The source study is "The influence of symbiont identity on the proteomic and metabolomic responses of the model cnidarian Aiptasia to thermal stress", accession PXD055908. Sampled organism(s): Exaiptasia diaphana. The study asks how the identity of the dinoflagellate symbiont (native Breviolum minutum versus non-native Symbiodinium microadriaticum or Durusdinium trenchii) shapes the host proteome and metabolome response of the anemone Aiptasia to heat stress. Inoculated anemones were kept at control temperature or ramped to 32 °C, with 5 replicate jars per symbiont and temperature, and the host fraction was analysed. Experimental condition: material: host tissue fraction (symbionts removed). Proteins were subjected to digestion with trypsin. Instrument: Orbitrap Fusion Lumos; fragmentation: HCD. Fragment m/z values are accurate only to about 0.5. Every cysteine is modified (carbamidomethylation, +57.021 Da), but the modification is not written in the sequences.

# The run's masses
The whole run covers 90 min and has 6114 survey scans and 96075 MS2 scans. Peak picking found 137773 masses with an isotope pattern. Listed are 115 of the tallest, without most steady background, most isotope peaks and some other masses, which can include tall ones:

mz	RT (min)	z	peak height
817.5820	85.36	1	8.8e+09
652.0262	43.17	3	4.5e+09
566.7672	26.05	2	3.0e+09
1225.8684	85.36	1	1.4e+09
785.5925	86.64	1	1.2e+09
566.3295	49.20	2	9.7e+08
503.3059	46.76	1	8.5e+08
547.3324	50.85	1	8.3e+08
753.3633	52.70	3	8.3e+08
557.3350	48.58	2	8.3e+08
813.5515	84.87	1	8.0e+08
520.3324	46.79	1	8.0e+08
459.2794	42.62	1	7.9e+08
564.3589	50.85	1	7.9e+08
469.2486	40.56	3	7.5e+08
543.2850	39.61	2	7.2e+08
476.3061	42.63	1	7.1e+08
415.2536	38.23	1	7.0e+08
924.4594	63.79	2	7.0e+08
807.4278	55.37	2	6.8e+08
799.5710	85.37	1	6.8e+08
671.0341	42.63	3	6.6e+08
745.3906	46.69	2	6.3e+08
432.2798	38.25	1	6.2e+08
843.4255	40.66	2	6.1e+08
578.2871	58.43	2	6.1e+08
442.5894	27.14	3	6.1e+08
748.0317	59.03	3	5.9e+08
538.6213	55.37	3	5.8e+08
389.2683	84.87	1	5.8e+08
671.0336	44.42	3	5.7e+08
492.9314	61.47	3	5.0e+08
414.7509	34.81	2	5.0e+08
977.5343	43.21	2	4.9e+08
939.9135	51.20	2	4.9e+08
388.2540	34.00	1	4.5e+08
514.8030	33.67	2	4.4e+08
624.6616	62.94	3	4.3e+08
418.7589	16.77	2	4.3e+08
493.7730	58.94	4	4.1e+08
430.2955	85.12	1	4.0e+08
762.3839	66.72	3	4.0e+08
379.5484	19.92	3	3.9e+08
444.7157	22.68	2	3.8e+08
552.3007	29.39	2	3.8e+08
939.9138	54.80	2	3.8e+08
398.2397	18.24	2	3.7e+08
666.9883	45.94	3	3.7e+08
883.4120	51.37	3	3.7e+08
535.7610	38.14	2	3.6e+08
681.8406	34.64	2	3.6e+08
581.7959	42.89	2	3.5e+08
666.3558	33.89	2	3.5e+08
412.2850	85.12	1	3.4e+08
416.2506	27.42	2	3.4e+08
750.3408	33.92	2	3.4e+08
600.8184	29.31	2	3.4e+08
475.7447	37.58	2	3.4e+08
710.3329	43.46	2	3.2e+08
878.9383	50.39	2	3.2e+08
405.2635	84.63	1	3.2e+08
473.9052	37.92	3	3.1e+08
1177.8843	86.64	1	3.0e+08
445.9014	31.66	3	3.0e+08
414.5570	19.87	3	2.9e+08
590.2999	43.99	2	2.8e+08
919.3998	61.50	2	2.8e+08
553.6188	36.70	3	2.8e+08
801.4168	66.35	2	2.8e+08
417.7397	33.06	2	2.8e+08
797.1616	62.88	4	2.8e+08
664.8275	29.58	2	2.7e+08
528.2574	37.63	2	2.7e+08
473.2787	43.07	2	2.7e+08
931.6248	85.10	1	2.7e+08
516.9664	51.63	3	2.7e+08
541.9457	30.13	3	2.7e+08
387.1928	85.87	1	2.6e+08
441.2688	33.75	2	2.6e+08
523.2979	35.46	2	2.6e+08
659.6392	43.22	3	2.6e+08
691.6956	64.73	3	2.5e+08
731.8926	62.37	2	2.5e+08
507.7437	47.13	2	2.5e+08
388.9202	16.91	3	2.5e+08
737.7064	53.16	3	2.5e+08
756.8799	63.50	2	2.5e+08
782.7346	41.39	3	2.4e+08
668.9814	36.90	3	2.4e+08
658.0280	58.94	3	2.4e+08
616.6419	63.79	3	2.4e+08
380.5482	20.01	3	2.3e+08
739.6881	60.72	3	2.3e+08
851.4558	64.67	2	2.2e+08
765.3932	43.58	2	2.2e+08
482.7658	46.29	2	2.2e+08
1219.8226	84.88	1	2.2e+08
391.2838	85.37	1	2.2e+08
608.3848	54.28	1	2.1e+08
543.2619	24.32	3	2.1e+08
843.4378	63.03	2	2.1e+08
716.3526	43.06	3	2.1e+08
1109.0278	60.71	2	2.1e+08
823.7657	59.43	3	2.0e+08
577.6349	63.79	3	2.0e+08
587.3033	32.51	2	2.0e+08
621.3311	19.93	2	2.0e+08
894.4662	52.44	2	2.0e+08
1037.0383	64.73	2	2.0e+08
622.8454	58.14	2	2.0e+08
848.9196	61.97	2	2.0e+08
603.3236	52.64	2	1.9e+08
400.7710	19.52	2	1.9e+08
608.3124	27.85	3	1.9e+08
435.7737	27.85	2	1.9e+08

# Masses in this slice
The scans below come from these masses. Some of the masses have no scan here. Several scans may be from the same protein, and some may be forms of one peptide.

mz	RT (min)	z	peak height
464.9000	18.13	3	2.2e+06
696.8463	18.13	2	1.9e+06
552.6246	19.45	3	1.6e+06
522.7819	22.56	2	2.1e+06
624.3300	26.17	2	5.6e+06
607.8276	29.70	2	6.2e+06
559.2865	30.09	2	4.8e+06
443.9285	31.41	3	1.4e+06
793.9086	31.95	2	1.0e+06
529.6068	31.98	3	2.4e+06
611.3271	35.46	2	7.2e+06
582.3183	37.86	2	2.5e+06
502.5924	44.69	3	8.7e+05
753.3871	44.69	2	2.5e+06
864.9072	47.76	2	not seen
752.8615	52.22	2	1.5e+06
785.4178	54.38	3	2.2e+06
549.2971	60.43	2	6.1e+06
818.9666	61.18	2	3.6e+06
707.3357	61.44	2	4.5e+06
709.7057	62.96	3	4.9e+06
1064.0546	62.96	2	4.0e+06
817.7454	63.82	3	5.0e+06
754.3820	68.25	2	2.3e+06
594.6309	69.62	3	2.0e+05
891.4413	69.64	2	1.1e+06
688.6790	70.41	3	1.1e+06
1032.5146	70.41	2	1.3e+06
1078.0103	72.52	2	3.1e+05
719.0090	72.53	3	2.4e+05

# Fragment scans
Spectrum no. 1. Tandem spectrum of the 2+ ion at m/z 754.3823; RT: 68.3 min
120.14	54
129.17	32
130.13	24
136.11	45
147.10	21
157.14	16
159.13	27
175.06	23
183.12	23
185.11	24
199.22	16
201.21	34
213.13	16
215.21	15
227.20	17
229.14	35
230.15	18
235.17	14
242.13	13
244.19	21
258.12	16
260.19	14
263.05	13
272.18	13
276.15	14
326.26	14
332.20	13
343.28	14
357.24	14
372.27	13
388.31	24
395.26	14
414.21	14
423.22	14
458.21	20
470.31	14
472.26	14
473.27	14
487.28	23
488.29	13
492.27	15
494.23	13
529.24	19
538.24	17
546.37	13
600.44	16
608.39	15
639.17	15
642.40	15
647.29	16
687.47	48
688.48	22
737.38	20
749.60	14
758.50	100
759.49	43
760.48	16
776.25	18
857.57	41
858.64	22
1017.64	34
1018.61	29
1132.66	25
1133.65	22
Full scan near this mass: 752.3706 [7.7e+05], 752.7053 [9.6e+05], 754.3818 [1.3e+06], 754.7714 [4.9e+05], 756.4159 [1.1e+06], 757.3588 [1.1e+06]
Peptide: IDFDCVASIVAAAR (99%)
From: Eukaryotic translation initiation factor 3 subunit K (A0A913WRU9)
Fragment annotation: 120.14 = Imm-F, 157.14 = y_1-H2O, 175.06 = y_1, 201.21 = a_2, 229.14 = b_2, 388.31 = y_4, 470.31 = y_5-NH3, 473.27 = b_4-H2O, 487.28 = y_5, 600.44 = y_6, 687.47 = y_7, 688.48 = y_7 13C, 758.50 = y_8, 759.49 = y_8 13C, 857.57 = y_9, 858.64 = y_9 13C, 1017.64 = y_10, 1132.66 = y_11, 1133.65 = y_11 13C

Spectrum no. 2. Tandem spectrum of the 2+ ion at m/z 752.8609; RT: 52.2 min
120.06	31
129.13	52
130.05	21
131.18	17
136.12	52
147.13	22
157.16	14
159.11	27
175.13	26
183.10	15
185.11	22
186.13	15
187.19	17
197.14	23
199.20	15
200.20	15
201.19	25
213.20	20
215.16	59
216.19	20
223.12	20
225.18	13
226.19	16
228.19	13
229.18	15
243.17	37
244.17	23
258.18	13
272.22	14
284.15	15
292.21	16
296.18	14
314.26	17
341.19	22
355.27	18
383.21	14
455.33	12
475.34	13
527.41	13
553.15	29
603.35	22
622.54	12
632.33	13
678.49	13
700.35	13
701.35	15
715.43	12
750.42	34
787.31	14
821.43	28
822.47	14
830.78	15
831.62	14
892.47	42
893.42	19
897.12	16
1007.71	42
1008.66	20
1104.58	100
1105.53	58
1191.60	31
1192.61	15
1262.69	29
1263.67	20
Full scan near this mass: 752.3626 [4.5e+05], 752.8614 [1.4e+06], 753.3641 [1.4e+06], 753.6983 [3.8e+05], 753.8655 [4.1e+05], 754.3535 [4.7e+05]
Peptide: ELASPDAAFQWNR (99%)
From: Peptidase metallopeptidase domain-containing protein (A0A913WP46)
Fragment annotation: 120.06 = Imm-F, 157.16 = y_1-H2O, 159.11 = Imm-W, 175.13 = y_1, 215.16 = a_2, 225.18 = b_2-H2O, 243.17 = b_2, 272.22 = y_2-NH3, 296.18 = b_3-H2O, 314.26 = b_3, 383.21 = b_4-H2O, 475.34 = y_3, 603.35 = y_4, 750.42 = y_5, 821.43 = y_6, 822.47 = y_6 13C, 892.47 = y_7, 893.42 = y_7 13C, 1007.71 = y_8, 1008.66 = y_8 13C, 1104.58 = y_9, 1105.53 = y_9 13C, 1191.60 = y_10, 1192.61 = y_10 13C, 1262.69 = y_11, 1263.67 = y_11 13C

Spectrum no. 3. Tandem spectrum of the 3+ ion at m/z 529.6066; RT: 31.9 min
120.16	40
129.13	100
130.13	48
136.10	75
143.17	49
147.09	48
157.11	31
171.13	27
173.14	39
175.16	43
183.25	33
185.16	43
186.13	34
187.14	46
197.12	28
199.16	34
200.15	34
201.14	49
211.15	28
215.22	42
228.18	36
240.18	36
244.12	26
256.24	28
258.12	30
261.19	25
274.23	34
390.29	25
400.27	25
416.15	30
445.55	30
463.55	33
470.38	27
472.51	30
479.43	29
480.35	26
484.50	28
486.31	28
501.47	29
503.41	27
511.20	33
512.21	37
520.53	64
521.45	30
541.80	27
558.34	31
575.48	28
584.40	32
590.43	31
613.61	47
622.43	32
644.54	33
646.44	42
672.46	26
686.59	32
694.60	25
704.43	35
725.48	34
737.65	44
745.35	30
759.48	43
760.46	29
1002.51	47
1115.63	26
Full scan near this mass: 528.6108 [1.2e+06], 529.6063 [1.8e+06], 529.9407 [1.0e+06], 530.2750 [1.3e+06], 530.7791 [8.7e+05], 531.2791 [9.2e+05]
Peptide: LTEQLSSFKYENK (99%)
From: Uncharacterized protein (A0A913WWD4)
Fragment annotation: 120.16 = Imm-F, 129.13 = y_1-H2O, 136.10 = Imm-Y, 147.09 = y_1, 187.14 = a_2, 197.12 = b_2-H2O, 215.22 = b_2, 244.12 = y_2-NH3, 261.19 = y_2, 390.29 = y_3, 558.34 = y_9²⁺, 622.43 = y_10²⁺, 672.46 = b_6, 737.65 = y_12²⁺, 759.48 = b_7, 1002.51 = y_8, 1115.63 = y_9

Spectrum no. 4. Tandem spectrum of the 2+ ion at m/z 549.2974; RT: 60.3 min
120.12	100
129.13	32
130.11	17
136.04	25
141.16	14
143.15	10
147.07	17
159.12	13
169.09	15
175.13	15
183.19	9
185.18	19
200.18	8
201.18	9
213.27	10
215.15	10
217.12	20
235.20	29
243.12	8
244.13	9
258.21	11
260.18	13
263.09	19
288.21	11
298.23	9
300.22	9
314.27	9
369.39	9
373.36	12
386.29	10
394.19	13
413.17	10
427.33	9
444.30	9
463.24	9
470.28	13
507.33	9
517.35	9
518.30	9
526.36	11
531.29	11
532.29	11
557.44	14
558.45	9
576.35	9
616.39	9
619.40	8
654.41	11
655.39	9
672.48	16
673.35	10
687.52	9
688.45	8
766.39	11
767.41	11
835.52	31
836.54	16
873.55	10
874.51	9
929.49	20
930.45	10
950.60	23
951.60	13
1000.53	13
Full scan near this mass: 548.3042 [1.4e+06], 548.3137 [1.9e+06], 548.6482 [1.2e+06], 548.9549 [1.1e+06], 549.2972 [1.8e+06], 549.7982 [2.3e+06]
Peptide: FDYDLALLK (90%); FDYDIALLK (5%)
Leucine and isoleucine cannot be told apart here.
From: Peptidase S1 domain-containing protein (A0A913Y0D6)
Fragment annotation under the best match: 129.13 = y_1-H2O, 136.04 = Imm-Y, 147.07 = y_1, 235.20 = a_2, 260.18 = y_2, 263.09 = b_2, 373.36 = y_3, 427.33 = y_4-NH3, 444.30 = y_4, 557.44 = y_5, 654.41 = b_5 or y_6-H2O, 672.48 = y_6, 835.52 = y_7, 836.54 = y_7 13C, 950.60 = y_8

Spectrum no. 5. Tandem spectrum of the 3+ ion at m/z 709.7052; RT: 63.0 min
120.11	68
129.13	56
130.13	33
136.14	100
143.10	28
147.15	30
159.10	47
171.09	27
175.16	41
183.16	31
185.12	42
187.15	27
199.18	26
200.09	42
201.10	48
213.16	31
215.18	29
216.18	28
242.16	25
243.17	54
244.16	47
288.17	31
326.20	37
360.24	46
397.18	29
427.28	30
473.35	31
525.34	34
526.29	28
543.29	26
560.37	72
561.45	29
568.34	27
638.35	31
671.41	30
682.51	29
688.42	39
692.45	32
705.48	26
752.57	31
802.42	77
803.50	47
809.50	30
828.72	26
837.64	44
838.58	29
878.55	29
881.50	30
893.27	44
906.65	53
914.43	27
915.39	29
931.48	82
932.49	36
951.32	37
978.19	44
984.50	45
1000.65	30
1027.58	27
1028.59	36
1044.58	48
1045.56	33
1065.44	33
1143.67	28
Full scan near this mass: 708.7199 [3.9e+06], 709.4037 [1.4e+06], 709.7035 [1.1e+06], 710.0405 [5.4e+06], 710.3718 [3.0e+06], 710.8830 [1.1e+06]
Peptide: ETIAQLQAEVLENQSIANR (99%)
From: Uncharacterized protein (A0A913WWD4)
Fragment annotation: 175.16 = y_1, 213.16 = b_2-H2O, 326.20 = b_3-H2O, 360.24 = y_3, 397.18 = b_4-H2O, 473.35 = y_4, 525.34 = b_5-H2O, 543.29 = b_5, 560.37 = y_5, 561.45 = y_5 13C, 638.35 = b_6-H2O, 688.42 = y_6, 802.42 = y_7, 803.50 = y_7 13C, 914.43 = y_8-NH3, 931.48 = y_8, 932.49 = y_8 13C, 984.50 = b_9, 1027.58 = y_9-NH3, 1044.58 = y_9, 1045.56 = y_9 13C, 1143.67 = y_10

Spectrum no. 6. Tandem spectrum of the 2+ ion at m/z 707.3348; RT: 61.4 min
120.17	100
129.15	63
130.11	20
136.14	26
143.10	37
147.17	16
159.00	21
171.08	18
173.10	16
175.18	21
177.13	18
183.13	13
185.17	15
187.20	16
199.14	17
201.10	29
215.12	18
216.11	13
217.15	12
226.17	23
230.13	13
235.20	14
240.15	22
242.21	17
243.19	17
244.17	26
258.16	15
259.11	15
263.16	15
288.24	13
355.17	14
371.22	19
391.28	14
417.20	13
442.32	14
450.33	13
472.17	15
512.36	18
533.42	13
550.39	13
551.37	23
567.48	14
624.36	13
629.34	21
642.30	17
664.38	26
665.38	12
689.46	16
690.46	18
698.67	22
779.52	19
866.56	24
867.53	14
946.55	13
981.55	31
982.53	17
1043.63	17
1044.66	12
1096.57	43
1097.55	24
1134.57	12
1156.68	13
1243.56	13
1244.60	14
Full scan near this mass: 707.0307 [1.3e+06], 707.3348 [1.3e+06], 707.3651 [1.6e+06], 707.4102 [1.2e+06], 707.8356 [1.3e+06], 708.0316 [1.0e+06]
Peptide: GLFDDSDLTFQR (99%)
From: Uncharacterized protein (A0A913WWD4)
Fragment annotation: 120.17 = Imm-F, 143.10 = a_2, 171.08 = b_2, 175.18 = y_1, 450.33 = y_3, 551.37 = y_4, 664.38 = y_5, 665.38 = y_5 13C, 698.67 = precursor-H2O²⁺, 779.52 = y_6, 866.56 = y_7, 867.53 = y_7 13C, 946.55 = b_9-H2O, 981.55 = y_8, 982.53 = y_8 13C, 1096.57 = y_9, 1097.55 = y_9 13C, 1243.56 = y_10

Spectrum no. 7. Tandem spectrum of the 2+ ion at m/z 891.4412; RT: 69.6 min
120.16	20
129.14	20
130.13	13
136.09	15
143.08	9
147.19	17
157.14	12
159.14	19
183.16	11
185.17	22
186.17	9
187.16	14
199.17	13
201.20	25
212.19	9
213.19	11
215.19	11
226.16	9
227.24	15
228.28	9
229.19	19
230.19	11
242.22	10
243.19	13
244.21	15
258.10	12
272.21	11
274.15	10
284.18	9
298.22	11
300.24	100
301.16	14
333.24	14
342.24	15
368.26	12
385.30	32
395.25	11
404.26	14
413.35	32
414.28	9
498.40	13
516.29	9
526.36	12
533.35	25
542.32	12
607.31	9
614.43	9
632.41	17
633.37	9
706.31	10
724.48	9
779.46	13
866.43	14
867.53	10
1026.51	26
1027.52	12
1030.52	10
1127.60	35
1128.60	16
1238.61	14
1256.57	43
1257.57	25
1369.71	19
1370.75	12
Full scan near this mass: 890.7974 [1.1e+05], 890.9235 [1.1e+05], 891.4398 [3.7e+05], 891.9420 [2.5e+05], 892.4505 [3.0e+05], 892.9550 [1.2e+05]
Peptide: LADLLETCSFVEAWK (99%)
From: Eukaryotic translation initiation factor 3 subunit K (A0A913WRU9)
Fragment annotation: 120.16 = Imm-F, 129.14 = y_1-H2O, 147.19 = y_1, 157.14 = a_2, 159.14 = Imm-W, 185.17 = b_2, 272.21 = a_3, 300.24 = b_3, 333.24 = y_2, 385.30 = a_4, 395.25 = b_4-H2O, 404.26 = y_3, 413.35 = b_4, 414.28 = b_4 13C, 498.40 = a_5, 516.29 = y_4-NH3, 526.36 = b_5, 533.35 = y_4, 614.43 = y_5-H2O, 632.41 = y_5, 633.37 = y_5 13C, 779.46 = y_6, 866.43 = y_7, 867.53 = y_7 13C, 1026.51 = y_8, 1027.52 = y_8 13C, 1127.60 = y_9, 1128.60 = y_9 13C, 1238.61 = y_10-H2O, 1256.57 = y_10, 1257.57 = y_10 13C, 1369.71 = y_11, 1370.75 = y_11 13C

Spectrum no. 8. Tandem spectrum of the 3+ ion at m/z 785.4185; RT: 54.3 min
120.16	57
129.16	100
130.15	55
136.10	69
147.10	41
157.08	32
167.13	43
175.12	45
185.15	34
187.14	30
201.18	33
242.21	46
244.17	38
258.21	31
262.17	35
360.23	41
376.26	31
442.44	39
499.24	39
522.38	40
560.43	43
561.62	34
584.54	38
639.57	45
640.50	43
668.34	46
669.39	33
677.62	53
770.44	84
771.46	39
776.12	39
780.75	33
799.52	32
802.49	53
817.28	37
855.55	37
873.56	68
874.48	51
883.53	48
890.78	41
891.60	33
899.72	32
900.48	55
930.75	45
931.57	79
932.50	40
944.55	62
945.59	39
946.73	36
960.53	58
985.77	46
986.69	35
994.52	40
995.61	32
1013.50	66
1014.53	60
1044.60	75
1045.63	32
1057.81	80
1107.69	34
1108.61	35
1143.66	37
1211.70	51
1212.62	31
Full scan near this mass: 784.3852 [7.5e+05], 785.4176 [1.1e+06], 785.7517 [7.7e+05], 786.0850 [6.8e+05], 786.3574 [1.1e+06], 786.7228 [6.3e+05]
Relative to scan 5, this peptide measures about 227.14 Da heavier. Shared peaks include scan 5's y_1, y_3, y_5, y_7, y_8, y_9 and y_10. Moved by the same mass: scan 5's b_5 to 770.44 (b_7 here), b_9 to 1211.70 (b_11 here).
Peptide: ARETIAQLQAEVLENQSIANR (90%)
From: Uncharacterized protein (A0A913WWD4)
Fragment annotation: 175.12 = y_1, 360.23 = y_3, 442.44 = b_8²⁺, 560.43 = y_5, 770.44 = b_7, 771.46 = b_7 13C, 802.49 = y_7, 883.53 = b_8, 931.57 = y_8, 932.50 = y_8 13C, 1044.60 = y_9, 1045.63 = y_9 13C, 1143.66 = y_10, 1211.70 = b_11, 1212.62 = b_11 13C

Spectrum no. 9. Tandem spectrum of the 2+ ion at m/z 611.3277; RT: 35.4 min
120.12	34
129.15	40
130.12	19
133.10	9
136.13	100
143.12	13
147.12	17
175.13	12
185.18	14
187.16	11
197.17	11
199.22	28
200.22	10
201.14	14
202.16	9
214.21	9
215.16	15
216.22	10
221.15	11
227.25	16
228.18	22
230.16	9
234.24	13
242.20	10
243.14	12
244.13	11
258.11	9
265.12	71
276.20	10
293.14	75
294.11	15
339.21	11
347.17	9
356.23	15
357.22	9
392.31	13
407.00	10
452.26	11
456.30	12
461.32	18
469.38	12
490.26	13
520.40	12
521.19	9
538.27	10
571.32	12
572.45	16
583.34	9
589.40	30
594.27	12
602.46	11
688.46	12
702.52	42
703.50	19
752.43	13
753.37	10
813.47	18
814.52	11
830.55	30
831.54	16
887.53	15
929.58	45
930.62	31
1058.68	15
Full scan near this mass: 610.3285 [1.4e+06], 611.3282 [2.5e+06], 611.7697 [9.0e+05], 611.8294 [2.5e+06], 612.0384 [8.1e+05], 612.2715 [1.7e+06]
Peptide: YEVQIQNLSK (99%)
From: Uncharacterized protein (A0A913WWD4)
Fragment annotation: 129.15 = y_1-H2O, 147.12 = y_1, 234.24 = y_2, 265.12 = a_2, 293.14 = b_2, 347.17 = y_3, 392.31 = b_3, 461.32 = y_4, 520.40 = b_4, 571.32 = y_5-H2O, 589.40 = y_5, 602.46 = precursor-H2O²⁺, 702.52 = y_6, 703.50 = y_6 13C, 813.47 = y_7-NH3, 814.52 = y_7-NH3 13C, 830.55 = y_7, 831.54 = y_7 13C, 929.58 = y_8, 930.62 = y_8 13C, 1058.68 = y_9

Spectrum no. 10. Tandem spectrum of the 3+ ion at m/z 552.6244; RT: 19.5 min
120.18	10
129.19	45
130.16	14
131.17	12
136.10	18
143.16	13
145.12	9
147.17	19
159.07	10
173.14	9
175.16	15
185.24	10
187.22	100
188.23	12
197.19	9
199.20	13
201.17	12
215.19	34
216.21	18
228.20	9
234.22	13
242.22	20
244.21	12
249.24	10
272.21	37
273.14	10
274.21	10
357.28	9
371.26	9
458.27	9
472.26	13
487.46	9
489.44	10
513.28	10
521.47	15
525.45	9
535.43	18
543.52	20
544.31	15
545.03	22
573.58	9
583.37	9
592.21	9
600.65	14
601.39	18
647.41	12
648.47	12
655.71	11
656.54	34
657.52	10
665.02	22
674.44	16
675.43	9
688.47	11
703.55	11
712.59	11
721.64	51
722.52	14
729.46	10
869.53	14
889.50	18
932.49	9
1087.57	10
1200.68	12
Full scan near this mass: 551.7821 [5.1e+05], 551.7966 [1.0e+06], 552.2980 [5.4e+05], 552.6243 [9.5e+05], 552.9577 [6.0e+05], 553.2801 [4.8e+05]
Peptide: TLLQLDNEKETHSK (99%)
From: Uncharacterized protein (A0A913WWD4)
Fragment annotation: 129.19 = y_1-H2O, 147.17 = y_1, 187.22 = a_2, 197.19 = b_2-H2O, 215.19 = b_2, 234.22 = y_2, 371.26 = y_3, 472.26 = y_4, 583.37 = y_5-H2O, 601.39 = y_5, 665.02 = y_11²⁺, 721.64 = y_12²⁺, 729.46 = y_6, 1087.57 = y_9, 1200.68 = y_10

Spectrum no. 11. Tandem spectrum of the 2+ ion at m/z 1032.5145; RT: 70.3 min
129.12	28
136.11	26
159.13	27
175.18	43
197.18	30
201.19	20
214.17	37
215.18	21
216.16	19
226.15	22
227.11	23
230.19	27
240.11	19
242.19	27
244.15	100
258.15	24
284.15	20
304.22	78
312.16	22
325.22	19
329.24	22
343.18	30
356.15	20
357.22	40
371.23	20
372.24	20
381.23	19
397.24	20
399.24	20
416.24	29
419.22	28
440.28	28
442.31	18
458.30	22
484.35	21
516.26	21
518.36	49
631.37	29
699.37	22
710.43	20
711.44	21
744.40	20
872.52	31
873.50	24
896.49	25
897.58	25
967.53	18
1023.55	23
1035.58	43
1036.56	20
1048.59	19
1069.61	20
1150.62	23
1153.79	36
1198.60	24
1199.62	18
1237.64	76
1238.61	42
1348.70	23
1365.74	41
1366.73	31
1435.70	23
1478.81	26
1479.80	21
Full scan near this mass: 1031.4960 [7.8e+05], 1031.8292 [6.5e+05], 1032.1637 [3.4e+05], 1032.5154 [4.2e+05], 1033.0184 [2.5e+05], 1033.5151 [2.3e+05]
Peptide: DQLTQLQSDYQLIVDER (99%)
From: Uncharacterized protein (A0A913WWD4)
Fragment annotation: 136.11 = Imm-Y, 175.18 = y_1, 226.15 = b_2-H2O, 227.11 = b_2-NH3, 244.15 = b_2, 304.22 = y_2, 329.24 = a_3, 357.22 = b_3, 419.22 = y_3, 440.28 = b_4-H2O, 458.30 = b_4, 518.36 = y_4, 631.37 = y_5, 699.37 = b_6, 744.40 = y_6, 872.52 = y_7, 896.49 = b_8-H2O, 1023.55 = precursor-H2O²⁺, 1035.58 = y_8, 1036.56 = y_8 13C, 1150.62 = y_9, 1237.64 = y_10, 1238.61 = y_10 13C, 1348.70 = y_11-NH3, 1365.74 = y_11, 1366.73 = y_11 13C, 1478.81 = y_12, 1479.80 = y_12 13C

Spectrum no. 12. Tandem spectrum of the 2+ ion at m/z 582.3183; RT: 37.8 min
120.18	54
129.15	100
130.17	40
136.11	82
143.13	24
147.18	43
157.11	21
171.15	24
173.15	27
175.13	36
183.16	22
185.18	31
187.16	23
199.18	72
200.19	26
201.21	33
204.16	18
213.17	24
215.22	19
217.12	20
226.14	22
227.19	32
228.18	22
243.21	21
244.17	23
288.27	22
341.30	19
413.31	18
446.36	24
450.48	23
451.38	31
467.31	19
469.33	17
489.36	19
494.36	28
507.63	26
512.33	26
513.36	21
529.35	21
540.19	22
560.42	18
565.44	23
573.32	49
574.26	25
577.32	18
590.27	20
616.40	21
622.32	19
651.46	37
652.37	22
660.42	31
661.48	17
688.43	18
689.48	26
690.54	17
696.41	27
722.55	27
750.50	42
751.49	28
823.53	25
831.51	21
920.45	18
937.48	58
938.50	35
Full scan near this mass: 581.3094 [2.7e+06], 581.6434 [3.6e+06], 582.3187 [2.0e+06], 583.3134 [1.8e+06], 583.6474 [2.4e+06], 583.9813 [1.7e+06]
Peptide: ILNYSPDLTK (99%)
From: Peptidase metallopeptidase domain-containing protein (A0A913WP46)
Fragment annotation: 129.15 = y_1-H2O, 136.11 = Imm-Y, 147.18 = y_1, 199.18 = a_2, 227.19 = b_2, 341.30 = b_3, 469.33 = y_8²⁺, 660.42 = y_6, 661.48 = y_6 13C, 688.43 = b_6, 823.53 = y_7, 920.45 = y_8-NH3, 937.48 = y_8, 938.50 = y_8 13C

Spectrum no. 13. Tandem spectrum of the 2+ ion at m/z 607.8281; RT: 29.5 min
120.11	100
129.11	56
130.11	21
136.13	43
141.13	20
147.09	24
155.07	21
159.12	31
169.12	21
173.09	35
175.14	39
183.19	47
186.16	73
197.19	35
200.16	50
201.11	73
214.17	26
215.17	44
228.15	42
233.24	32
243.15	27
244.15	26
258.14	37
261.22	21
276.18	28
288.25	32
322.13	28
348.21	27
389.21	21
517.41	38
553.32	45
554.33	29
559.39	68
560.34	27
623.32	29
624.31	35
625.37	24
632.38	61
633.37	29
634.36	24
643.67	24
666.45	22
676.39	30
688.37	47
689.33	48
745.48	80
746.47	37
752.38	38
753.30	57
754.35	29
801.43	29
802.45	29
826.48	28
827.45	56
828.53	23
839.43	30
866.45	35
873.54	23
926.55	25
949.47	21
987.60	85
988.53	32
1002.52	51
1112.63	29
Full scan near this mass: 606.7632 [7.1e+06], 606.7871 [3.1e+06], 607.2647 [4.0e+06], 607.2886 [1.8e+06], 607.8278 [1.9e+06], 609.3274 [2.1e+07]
Peptide: LNNQIDQLTR (99%)
From: Uncharacterized protein (A0A913WWD4)
Fragment annotation: 175.14 = y_1, 200.16 = a_2, 228.15 = b_2, 276.18 = y_2, 389.21 = y_3, 517.41 = y_4, 632.38 = y_5, 633.37 = y_5 13C, 745.48 = y_6, 746.47 = y_6 13C, 826.48 = b_7, 873.54 = y_7, 987.60 = y_8, 988.53 = y_8 13C

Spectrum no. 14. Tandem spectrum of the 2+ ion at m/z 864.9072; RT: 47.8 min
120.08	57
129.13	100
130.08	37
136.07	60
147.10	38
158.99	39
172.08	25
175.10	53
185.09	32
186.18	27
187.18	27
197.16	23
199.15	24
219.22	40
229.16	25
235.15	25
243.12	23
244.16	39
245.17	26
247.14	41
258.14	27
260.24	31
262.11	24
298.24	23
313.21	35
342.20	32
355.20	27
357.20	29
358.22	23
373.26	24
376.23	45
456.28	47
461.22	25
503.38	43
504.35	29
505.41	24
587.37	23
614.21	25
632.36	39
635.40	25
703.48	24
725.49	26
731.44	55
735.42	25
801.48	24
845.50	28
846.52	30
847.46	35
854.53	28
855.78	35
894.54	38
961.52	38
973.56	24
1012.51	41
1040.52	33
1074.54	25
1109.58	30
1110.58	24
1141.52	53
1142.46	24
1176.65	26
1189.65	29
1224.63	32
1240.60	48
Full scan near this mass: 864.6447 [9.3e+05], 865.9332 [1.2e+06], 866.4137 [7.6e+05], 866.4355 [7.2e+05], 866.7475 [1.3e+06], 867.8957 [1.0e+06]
Peptide: VSGNFDSQYVEDQLK (99%)
From: Uncharacterized protein (A0A913XIG2)
Fragment annotation: 120.08 = Imm-F, 129.13 = y_1-H2O, 136.07 = Imm-Y, 147.10 = y_1, 187.18 = b_2, 243.12 = y_2-NH3, 244.16 = b_3, 260.24 = y_2, 358.22 = b_4, 503.38 = y_4, 632.36 = y_5, 731.44 = y_6, 855.78 = precursor-H2O²⁺, 894.54 = y_7, 1109.58 = y_9, 1110.58 = y_9 13C, 1224.63 = y_10

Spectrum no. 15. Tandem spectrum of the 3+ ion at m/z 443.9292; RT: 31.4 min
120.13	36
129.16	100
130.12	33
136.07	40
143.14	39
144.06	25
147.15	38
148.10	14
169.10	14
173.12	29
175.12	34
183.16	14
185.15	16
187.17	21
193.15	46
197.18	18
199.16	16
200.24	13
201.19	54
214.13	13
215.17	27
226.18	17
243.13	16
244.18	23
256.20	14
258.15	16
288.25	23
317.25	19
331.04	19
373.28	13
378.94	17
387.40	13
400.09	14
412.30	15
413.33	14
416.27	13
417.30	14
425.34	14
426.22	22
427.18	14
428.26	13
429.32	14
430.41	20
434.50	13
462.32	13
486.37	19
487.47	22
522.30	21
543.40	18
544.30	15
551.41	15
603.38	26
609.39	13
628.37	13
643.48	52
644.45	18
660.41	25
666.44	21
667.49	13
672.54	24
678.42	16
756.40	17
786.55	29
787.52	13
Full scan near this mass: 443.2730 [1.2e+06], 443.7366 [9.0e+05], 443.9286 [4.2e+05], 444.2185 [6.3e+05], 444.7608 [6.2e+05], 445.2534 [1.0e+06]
Peptide: DKLSLIDKEIR (50%)
From: Uncharacterized protein (A0A913WZH7), if the peptide is right
Fragment annotation: 175.12 = y_1, 226.18 = b_2-H2O, 244.18 = b_2, 288.25 = y_2, 331.04 = y_5²⁺, 387.40 = y_6²⁺, 417.30 = y_3, 487.47 = y_8²⁺, 660.41 = y_5

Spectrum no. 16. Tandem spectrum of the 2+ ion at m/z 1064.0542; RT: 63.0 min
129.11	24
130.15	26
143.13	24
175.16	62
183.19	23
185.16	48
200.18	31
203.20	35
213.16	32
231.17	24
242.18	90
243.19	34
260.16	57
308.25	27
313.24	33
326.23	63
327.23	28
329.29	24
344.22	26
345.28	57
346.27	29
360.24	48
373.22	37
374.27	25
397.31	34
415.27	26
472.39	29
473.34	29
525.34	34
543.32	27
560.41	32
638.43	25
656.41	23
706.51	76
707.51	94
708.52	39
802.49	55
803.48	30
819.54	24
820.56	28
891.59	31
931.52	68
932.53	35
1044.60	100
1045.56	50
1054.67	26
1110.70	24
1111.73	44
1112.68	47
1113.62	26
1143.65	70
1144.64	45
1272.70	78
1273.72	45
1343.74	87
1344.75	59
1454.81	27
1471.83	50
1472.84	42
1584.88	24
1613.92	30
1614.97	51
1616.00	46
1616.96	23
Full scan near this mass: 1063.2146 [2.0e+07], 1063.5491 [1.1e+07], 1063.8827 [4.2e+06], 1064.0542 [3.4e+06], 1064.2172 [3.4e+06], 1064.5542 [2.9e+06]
The same neutral mass as scan 5, at another charge and at about the same time. Recurring here: scan 5's y_1, y_3, y_4, y_5, y_7, y_8, y_9 and y_10.
Peptide: ETIAQLQAEVLENQSIANR (99%)
From: Uncharacterized protein (A0A913WWD4)
Fragment annotation: 175.16 = y_1, 203.20 = a_2, 213.16 = b_2-H2O, 231.17 = b_2, 326.23 = b_3-H2O, 344.22 = b_3, 360.24 = y_3, 397.31 = b_4-H2O, 415.27 = b_4, 473.34 = y_4, 525.34 = b_5-H2O, 543.32 = b_5, 560.41 = y_5, 638.43 = b_6-H2O, 656.41 = b_6, 802.49 = y_7, 803.48 = y_7 13C, 931.52 = y_8, 932.53 = y_8 13C, 1044.60 = y_9, 1045.56 = y_9 13C, 1143.65 = y_10, 1144.64 = y_10 13C, 1272.70 = y_11, 1273.72 = y_11 13C, 1343.74 = y_12, 1344.75 = y_12 13C, 1454.81 = y_13-NH3, 1471.83 = y_13, 1472.84 = y_13 13C, 1584.88 = y_14

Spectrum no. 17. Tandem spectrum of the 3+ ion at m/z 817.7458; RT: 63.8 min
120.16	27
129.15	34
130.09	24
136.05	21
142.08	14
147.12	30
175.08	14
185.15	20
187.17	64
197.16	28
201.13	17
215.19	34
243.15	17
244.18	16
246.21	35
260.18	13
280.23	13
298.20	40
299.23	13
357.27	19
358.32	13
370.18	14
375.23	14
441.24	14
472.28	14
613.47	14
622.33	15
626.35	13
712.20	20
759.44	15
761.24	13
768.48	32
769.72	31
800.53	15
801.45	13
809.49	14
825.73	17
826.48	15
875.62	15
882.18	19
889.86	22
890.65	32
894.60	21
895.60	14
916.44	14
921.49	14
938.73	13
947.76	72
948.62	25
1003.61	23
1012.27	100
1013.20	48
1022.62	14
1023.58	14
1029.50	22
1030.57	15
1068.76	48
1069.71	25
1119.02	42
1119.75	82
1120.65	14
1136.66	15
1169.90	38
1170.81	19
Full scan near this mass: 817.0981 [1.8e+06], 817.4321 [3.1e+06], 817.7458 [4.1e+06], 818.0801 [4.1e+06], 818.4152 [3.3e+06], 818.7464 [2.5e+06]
Peptide: ITTLEDQIDSYREEAQALEVK (99%)
From: Uncharacterized protein (A0A913WWD4)
Fragment annotation: 129.15 = y_1-H2O, 136.05 = Imm-Y, 147.12 = y_1, 187.17 = a_2, 197.16 = b_2-H2O, 215.19 = b_2, 246.21 = y_2, 298.20 = b_3-H2O, 357.27 = y_3-H2O, 375.23 = y_3, 712.20 = y_12²⁺, 889.86 = y_15²⁺, 947.76 = y_16²⁺, 1012.27 = y_17²⁺, 1029.50 = b_9, 1030.57 = b_9 13C, 1068.76 = y_18²⁺, 1119.02 = y_19²⁺, 1169.90 = y_20²⁺

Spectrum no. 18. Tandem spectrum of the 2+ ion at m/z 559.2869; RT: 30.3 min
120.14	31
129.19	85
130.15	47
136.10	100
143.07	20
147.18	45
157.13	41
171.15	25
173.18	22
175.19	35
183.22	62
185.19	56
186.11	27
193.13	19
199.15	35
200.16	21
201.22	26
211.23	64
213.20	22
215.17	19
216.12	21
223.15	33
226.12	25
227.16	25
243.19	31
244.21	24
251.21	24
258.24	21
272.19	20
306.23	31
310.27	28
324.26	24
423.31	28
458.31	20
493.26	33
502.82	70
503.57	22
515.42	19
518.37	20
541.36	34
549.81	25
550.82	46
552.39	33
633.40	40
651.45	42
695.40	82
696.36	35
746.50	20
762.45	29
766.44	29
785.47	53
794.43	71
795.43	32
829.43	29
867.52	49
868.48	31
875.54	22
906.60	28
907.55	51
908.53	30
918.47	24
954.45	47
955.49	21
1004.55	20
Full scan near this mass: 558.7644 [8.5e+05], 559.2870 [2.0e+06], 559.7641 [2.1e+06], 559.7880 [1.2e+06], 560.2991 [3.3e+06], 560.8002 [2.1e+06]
Peptide: LPLVSDGTCR (99%)
From: Peptidase S1 domain-containing protein (A0A913Y0D6)
Fragment annotation: 157.13 = y_1-H2O, 175.19 = y_1, 183.22 = a_2, 193.13 = b_2-H2O, 211.23 = b_2, 306.23 = b_3-H2O, 324.26 = b_3, 423.31 = b_4, 493.26 = y_4, 502.82 = y_9²⁺, 695.40 = y_6, 696.36 = y_6 13C, 794.43 = y_7, 795.43 = y_7 13C, 907.55 = y_8, 908.53 = y_8 13C, 1004.55 = y_9

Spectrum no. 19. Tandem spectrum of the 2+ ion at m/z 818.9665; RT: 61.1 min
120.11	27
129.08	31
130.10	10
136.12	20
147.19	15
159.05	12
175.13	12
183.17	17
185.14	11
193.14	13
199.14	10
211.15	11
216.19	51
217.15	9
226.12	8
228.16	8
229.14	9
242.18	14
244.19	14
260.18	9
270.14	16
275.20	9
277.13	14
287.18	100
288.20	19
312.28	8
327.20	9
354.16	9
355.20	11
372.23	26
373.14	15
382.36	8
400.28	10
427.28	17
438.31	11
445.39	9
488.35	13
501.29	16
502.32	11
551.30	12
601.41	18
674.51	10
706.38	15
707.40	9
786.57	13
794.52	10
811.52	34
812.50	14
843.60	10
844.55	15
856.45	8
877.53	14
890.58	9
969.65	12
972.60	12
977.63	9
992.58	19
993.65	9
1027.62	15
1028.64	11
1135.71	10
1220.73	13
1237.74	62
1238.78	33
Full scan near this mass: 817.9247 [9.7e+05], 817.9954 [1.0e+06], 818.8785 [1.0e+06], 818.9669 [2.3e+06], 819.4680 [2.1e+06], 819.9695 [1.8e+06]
Peptide: SQALPITDPILNLNK (98%)
From: Peptidase metallopeptidase domain-containing protein (A0A913WP46)
Fragment annotation: 129.08 = y_1-H2O, 147.19 = y_1, 199.14 = b_2-NH3, 216.19 = b_2, 244.19 = y_2-NH3, 270.14 = b_3-NH3, 287.18 = b_3, 372.23 = a_4, 400.28 = b_4, 488.35 = y_4, 601.41 = y_5, 794.52 = y_7-NH3, 811.52 = y_7, 812.50 = y_7 13C, 1027.62 = y_9, 1028.64 = y_9 13C, 1220.73 = y_11-NH3, 1237.74 = y_11, 1238.78 = y_11 13C

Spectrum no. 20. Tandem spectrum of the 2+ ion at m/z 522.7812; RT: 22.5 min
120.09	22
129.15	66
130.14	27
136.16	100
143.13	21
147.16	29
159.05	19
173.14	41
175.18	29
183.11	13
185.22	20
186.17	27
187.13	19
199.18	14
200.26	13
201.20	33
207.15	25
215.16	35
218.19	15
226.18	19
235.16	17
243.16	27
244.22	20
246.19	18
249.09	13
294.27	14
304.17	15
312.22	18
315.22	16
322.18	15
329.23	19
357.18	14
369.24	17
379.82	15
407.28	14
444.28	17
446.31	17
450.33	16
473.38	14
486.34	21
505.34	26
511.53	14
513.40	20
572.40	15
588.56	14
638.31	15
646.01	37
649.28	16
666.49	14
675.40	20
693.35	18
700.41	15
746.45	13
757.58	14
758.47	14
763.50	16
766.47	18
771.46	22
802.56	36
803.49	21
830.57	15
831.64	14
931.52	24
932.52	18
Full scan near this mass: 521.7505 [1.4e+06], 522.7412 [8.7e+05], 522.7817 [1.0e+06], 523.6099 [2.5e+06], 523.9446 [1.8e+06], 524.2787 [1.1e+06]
Peptide: IENELVEAK (99%)
From: Uncharacterized protein (A0A913WWD4)
Fragment annotation: 129.15 = y_1-H2O, 147.16 = y_1, 201.20 = y_2-NH3, 215.16 = a_2, 218.19 = y_2, 243.16 = b_2, 329.23 = a_3 or y_3-H2O, 357.18 = b_3, 446.31 = y_4, 486.34 = b_4, 802.56 = y_7, 803.49 = y_7 13C, 931.52 = y_8, 932.52 = y_8 13C

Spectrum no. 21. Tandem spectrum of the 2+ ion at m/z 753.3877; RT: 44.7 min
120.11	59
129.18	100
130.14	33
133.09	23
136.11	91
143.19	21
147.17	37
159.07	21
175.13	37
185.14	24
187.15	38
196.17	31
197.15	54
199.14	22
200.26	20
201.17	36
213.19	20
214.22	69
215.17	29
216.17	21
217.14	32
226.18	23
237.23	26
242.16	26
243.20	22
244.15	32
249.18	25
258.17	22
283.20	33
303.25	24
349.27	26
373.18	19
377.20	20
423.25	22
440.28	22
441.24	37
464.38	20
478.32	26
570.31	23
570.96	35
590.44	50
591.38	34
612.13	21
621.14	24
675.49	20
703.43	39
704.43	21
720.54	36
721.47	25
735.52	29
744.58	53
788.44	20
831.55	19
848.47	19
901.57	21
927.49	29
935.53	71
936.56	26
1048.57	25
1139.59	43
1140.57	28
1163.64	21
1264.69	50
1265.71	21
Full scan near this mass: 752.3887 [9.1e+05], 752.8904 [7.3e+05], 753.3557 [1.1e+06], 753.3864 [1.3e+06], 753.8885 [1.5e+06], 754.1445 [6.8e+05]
Peptide: QITDLSQELETTK (99%)
From: Uncharacterized protein (A0A913WWD4)
Fragment annotation: 129.18 = y_1-H2O, 147.17 = y_1, 214.22 = a_2, 242.16 = b_2, 349.27 = y_3, 440.28 = b_4-H2O, 441.24 = b_4-NH3, 478.32 = y_4, 720.54 = y_6, 744.58 = precursor-H2O²⁺, 848.47 = y_7, 935.53 = y_8, 936.56 = y_8 13C, 1048.57 = y_9, 1139.59 = b_10-H2O, 1163.64 = y_10, 1264.69 = y_11, 1265.71 = y_11 13C

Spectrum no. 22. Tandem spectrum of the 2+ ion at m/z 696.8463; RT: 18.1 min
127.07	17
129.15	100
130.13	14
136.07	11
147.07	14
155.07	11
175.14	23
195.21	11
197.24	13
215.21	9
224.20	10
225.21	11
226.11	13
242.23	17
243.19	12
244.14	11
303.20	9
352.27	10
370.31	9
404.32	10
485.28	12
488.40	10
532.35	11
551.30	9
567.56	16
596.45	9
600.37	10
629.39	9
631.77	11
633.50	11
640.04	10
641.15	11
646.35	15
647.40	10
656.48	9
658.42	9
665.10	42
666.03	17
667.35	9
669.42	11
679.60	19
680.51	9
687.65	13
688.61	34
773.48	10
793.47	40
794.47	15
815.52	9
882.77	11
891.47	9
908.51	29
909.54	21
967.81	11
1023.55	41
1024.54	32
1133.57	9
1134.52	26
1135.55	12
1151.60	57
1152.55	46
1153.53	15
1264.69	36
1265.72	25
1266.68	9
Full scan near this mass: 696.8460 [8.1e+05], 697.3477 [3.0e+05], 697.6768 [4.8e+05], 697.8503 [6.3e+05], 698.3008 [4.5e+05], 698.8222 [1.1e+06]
Peptide: KLQDDFNQTQR (99%)
From: Uncharacterized protein (A0A913WWD4)
Fragment annotation: 175.14 = y_1, 224.20 = b_2-H2O, 225.21 = b_2-NH3, 242.23 = b_2, 303.20 = y_2, 352.27 = b_3-H2O, 370.31 = b_3, 404.32 = y_3, 485.28 = b_4, 532.35 = y_4, 600.37 = b_5, 629.39 = y_5-NH3, 646.35 = y_5, 793.47 = y_6, 794.47 = y_6 13C, 891.47 = y_7-NH3, 908.51 = y_7, 909.54 = y_7 13C, 1023.55 = y_8, 1024.54 = y_8 13C, 1133.57 = y_9-H2O, 1134.52 = y_9-NH3, 1135.55 = y_9-NH3 13C, 1151.60 = y_9, 1152.55 = y_9 13C, 1264.69 = y_10, 1265.72 = y_10 13C

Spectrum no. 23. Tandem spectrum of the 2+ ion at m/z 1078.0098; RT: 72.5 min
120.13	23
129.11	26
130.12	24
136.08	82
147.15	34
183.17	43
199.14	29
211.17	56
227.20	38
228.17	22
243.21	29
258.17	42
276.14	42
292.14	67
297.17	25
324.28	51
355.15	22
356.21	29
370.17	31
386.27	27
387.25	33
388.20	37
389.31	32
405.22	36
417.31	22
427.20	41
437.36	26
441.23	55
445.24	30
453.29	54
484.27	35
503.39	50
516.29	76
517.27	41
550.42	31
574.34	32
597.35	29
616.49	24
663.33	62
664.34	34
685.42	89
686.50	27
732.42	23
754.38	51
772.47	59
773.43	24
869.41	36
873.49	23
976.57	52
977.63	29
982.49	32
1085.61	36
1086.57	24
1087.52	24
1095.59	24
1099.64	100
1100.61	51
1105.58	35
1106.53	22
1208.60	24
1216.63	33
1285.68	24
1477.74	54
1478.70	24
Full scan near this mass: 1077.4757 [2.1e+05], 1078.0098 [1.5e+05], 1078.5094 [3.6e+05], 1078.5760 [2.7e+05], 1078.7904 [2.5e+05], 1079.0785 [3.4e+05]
Peptide: [Gln->pyro-Glu]-QLYQFCVQEGFSPAQIEK (99%)
From: Uncharacterized protein (A0A913WZH7)
Fragment annotation: 120.13 = Imm-F, 129.11 = y_1-H2O, 136.08 = Imm-Y, 147.15 = y_1, 276.14 = y_2, 370.17 = b_3-H2O, 388.20 = b_3, 516.29 = b_4, 663.33 = b_5, 664.34 = b_5 13C, 685.42 = y_6, 686.50 = y_6 13C, 772.47 = y_7, 773.43 = y_7 13C, 976.57 = y_9, 977.63 = y_9 13C, 1105.58 = y_10, 1106.53 = y_10 13C, 1208.60 = a_10

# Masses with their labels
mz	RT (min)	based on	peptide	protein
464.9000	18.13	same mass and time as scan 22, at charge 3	KLQDDFNQTQR	Uncharacterized protein (A0A913WWD4)
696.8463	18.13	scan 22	KLQDDFNQTQR	Uncharacterized protein (A0A913WWD4)
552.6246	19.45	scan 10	TLLQLDNEKETHSK	Uncharacterized protein (A0A913WWD4)
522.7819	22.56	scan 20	IENELVEAK	Uncharacterized protein (A0A913WWD4)
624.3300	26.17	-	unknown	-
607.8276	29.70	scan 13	LNNQIDQLTR	Uncharacterized protein (A0A913WWD4)
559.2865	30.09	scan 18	LPLVSDGTCR	Peptidase S1 domain-containing protein (A0A913Y0D6)
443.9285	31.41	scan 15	DKLSLIDKEIR (uncertain)	Uncharacterized protein (A0A913WZH7), if the peptide is right
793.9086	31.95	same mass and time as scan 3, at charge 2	LTEQLSSFKYENK	Uncharacterized protein (A0A913WWD4)
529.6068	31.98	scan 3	LTEQLSSFKYENK	Uncharacterized protein (A0A913WWD4)
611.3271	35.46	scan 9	YEVQIQNLSK	Uncharacterized protein (A0A913WWD4)
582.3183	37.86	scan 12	ILNYSPDLTK	Peptidase metallopeptidase domain-containing protein (A0A913WP46)
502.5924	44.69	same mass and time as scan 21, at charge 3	QITDLSQELETTK	Uncharacterized protein (A0A913WWD4)
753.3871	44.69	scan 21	QITDLSQELETTK	Uncharacterized protein (A0A913WWD4)
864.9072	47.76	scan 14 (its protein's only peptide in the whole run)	VSGNFDSQYVEDQLK	Uncharacterized protein (A0A913XIG2) (rests on one peptide)
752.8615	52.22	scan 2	ELASPDAAFQWNR	Peptidase metallopeptidase domain-containing protein (A0A913WP46)
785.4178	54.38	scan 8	ARETIAQLQAEVLENQSIANR	Uncharacterized protein (A0A913WWD4)
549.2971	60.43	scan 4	FDYDLALLK	Peptidase S1 domain-containing protein (A0A913Y0D6)
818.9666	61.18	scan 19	SQALPITDPILNLNK	Peptidase metallopeptidase domain-containing protein (A0A913WP46)
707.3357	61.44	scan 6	GLFDDSDLTFQR	Uncharacterized protein (A0A913WWD4)
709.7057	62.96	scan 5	ETIAQLQAEVLENQSIANR	Uncharacterized protein (A0A913WWD4)
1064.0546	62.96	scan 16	ETIAQLQAEVLENQSIANR	Uncharacterized protein (A0A913WWD4)
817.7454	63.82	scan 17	ITTLEDQIDSYREEAQALEVK	Uncharacterized protein (A0A913WWD4)
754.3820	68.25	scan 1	IDFDCVASIVAAAR	Eukaryotic translation initiation factor 3 subunit K (A0A913WRU9)
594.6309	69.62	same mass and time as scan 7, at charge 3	LADLLETCSFVEAWK	Eukaryotic translation initiation factor 3 subunit K (A0A913WRU9)
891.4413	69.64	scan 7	LADLLETCSFVEAWK	Eukaryotic translation initiation factor 3 subunit K (A0A913WRU9)
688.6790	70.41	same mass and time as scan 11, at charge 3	DQLTQLQSDYQLIVDER	Uncharacterized protein (A0A913WWD4)
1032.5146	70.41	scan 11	DQLTQLQSDYQLIVDER	Uncharacterized protein (A0A913WWD4)
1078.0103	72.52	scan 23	[Gln->pyro-Glu]-QLYQFCVQEGFSPAQIEK	Uncharacterized protein (A0A913WZH7)
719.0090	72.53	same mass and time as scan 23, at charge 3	[Gln->pyro-Glu]-QLYQFCVQEGFSPAQIEK	Uncharacterized protein (A0A913WZH7)

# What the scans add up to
- Scans 1 and 7: 2 peptides of Eukaryotic translation initiation factor 3 subunit K (A0A913WRU9). These scans cover residues 104-118 and 204-217 of its 217 residues.
- Scans 2, 12 and 19: 3 peptides of Peptidase metallopeptidase domain-containing protein (A0A913WP46). These scans cover residues 122-131 and 387-414 of its 544 residues.
- Scans 3, 5, 6, 8, 9, 10, 11, 13, 16, 17, 20, 21 and 22: 12 peptides of Uncharacterized protein (A0A913WWD4). These scans cover residues 46-57, 75-88, 93-102, 107-130, 198-214, 256-265, 284-304, 420-432, 555-563 and 587-607 of its 3661 residues.
- Scans 4 and 18: 2 peptides of Peptidase S1 domain-containing protein (A0A913Y0D6). These scans cover residues 136-144 and 199-208 of its 287 residues.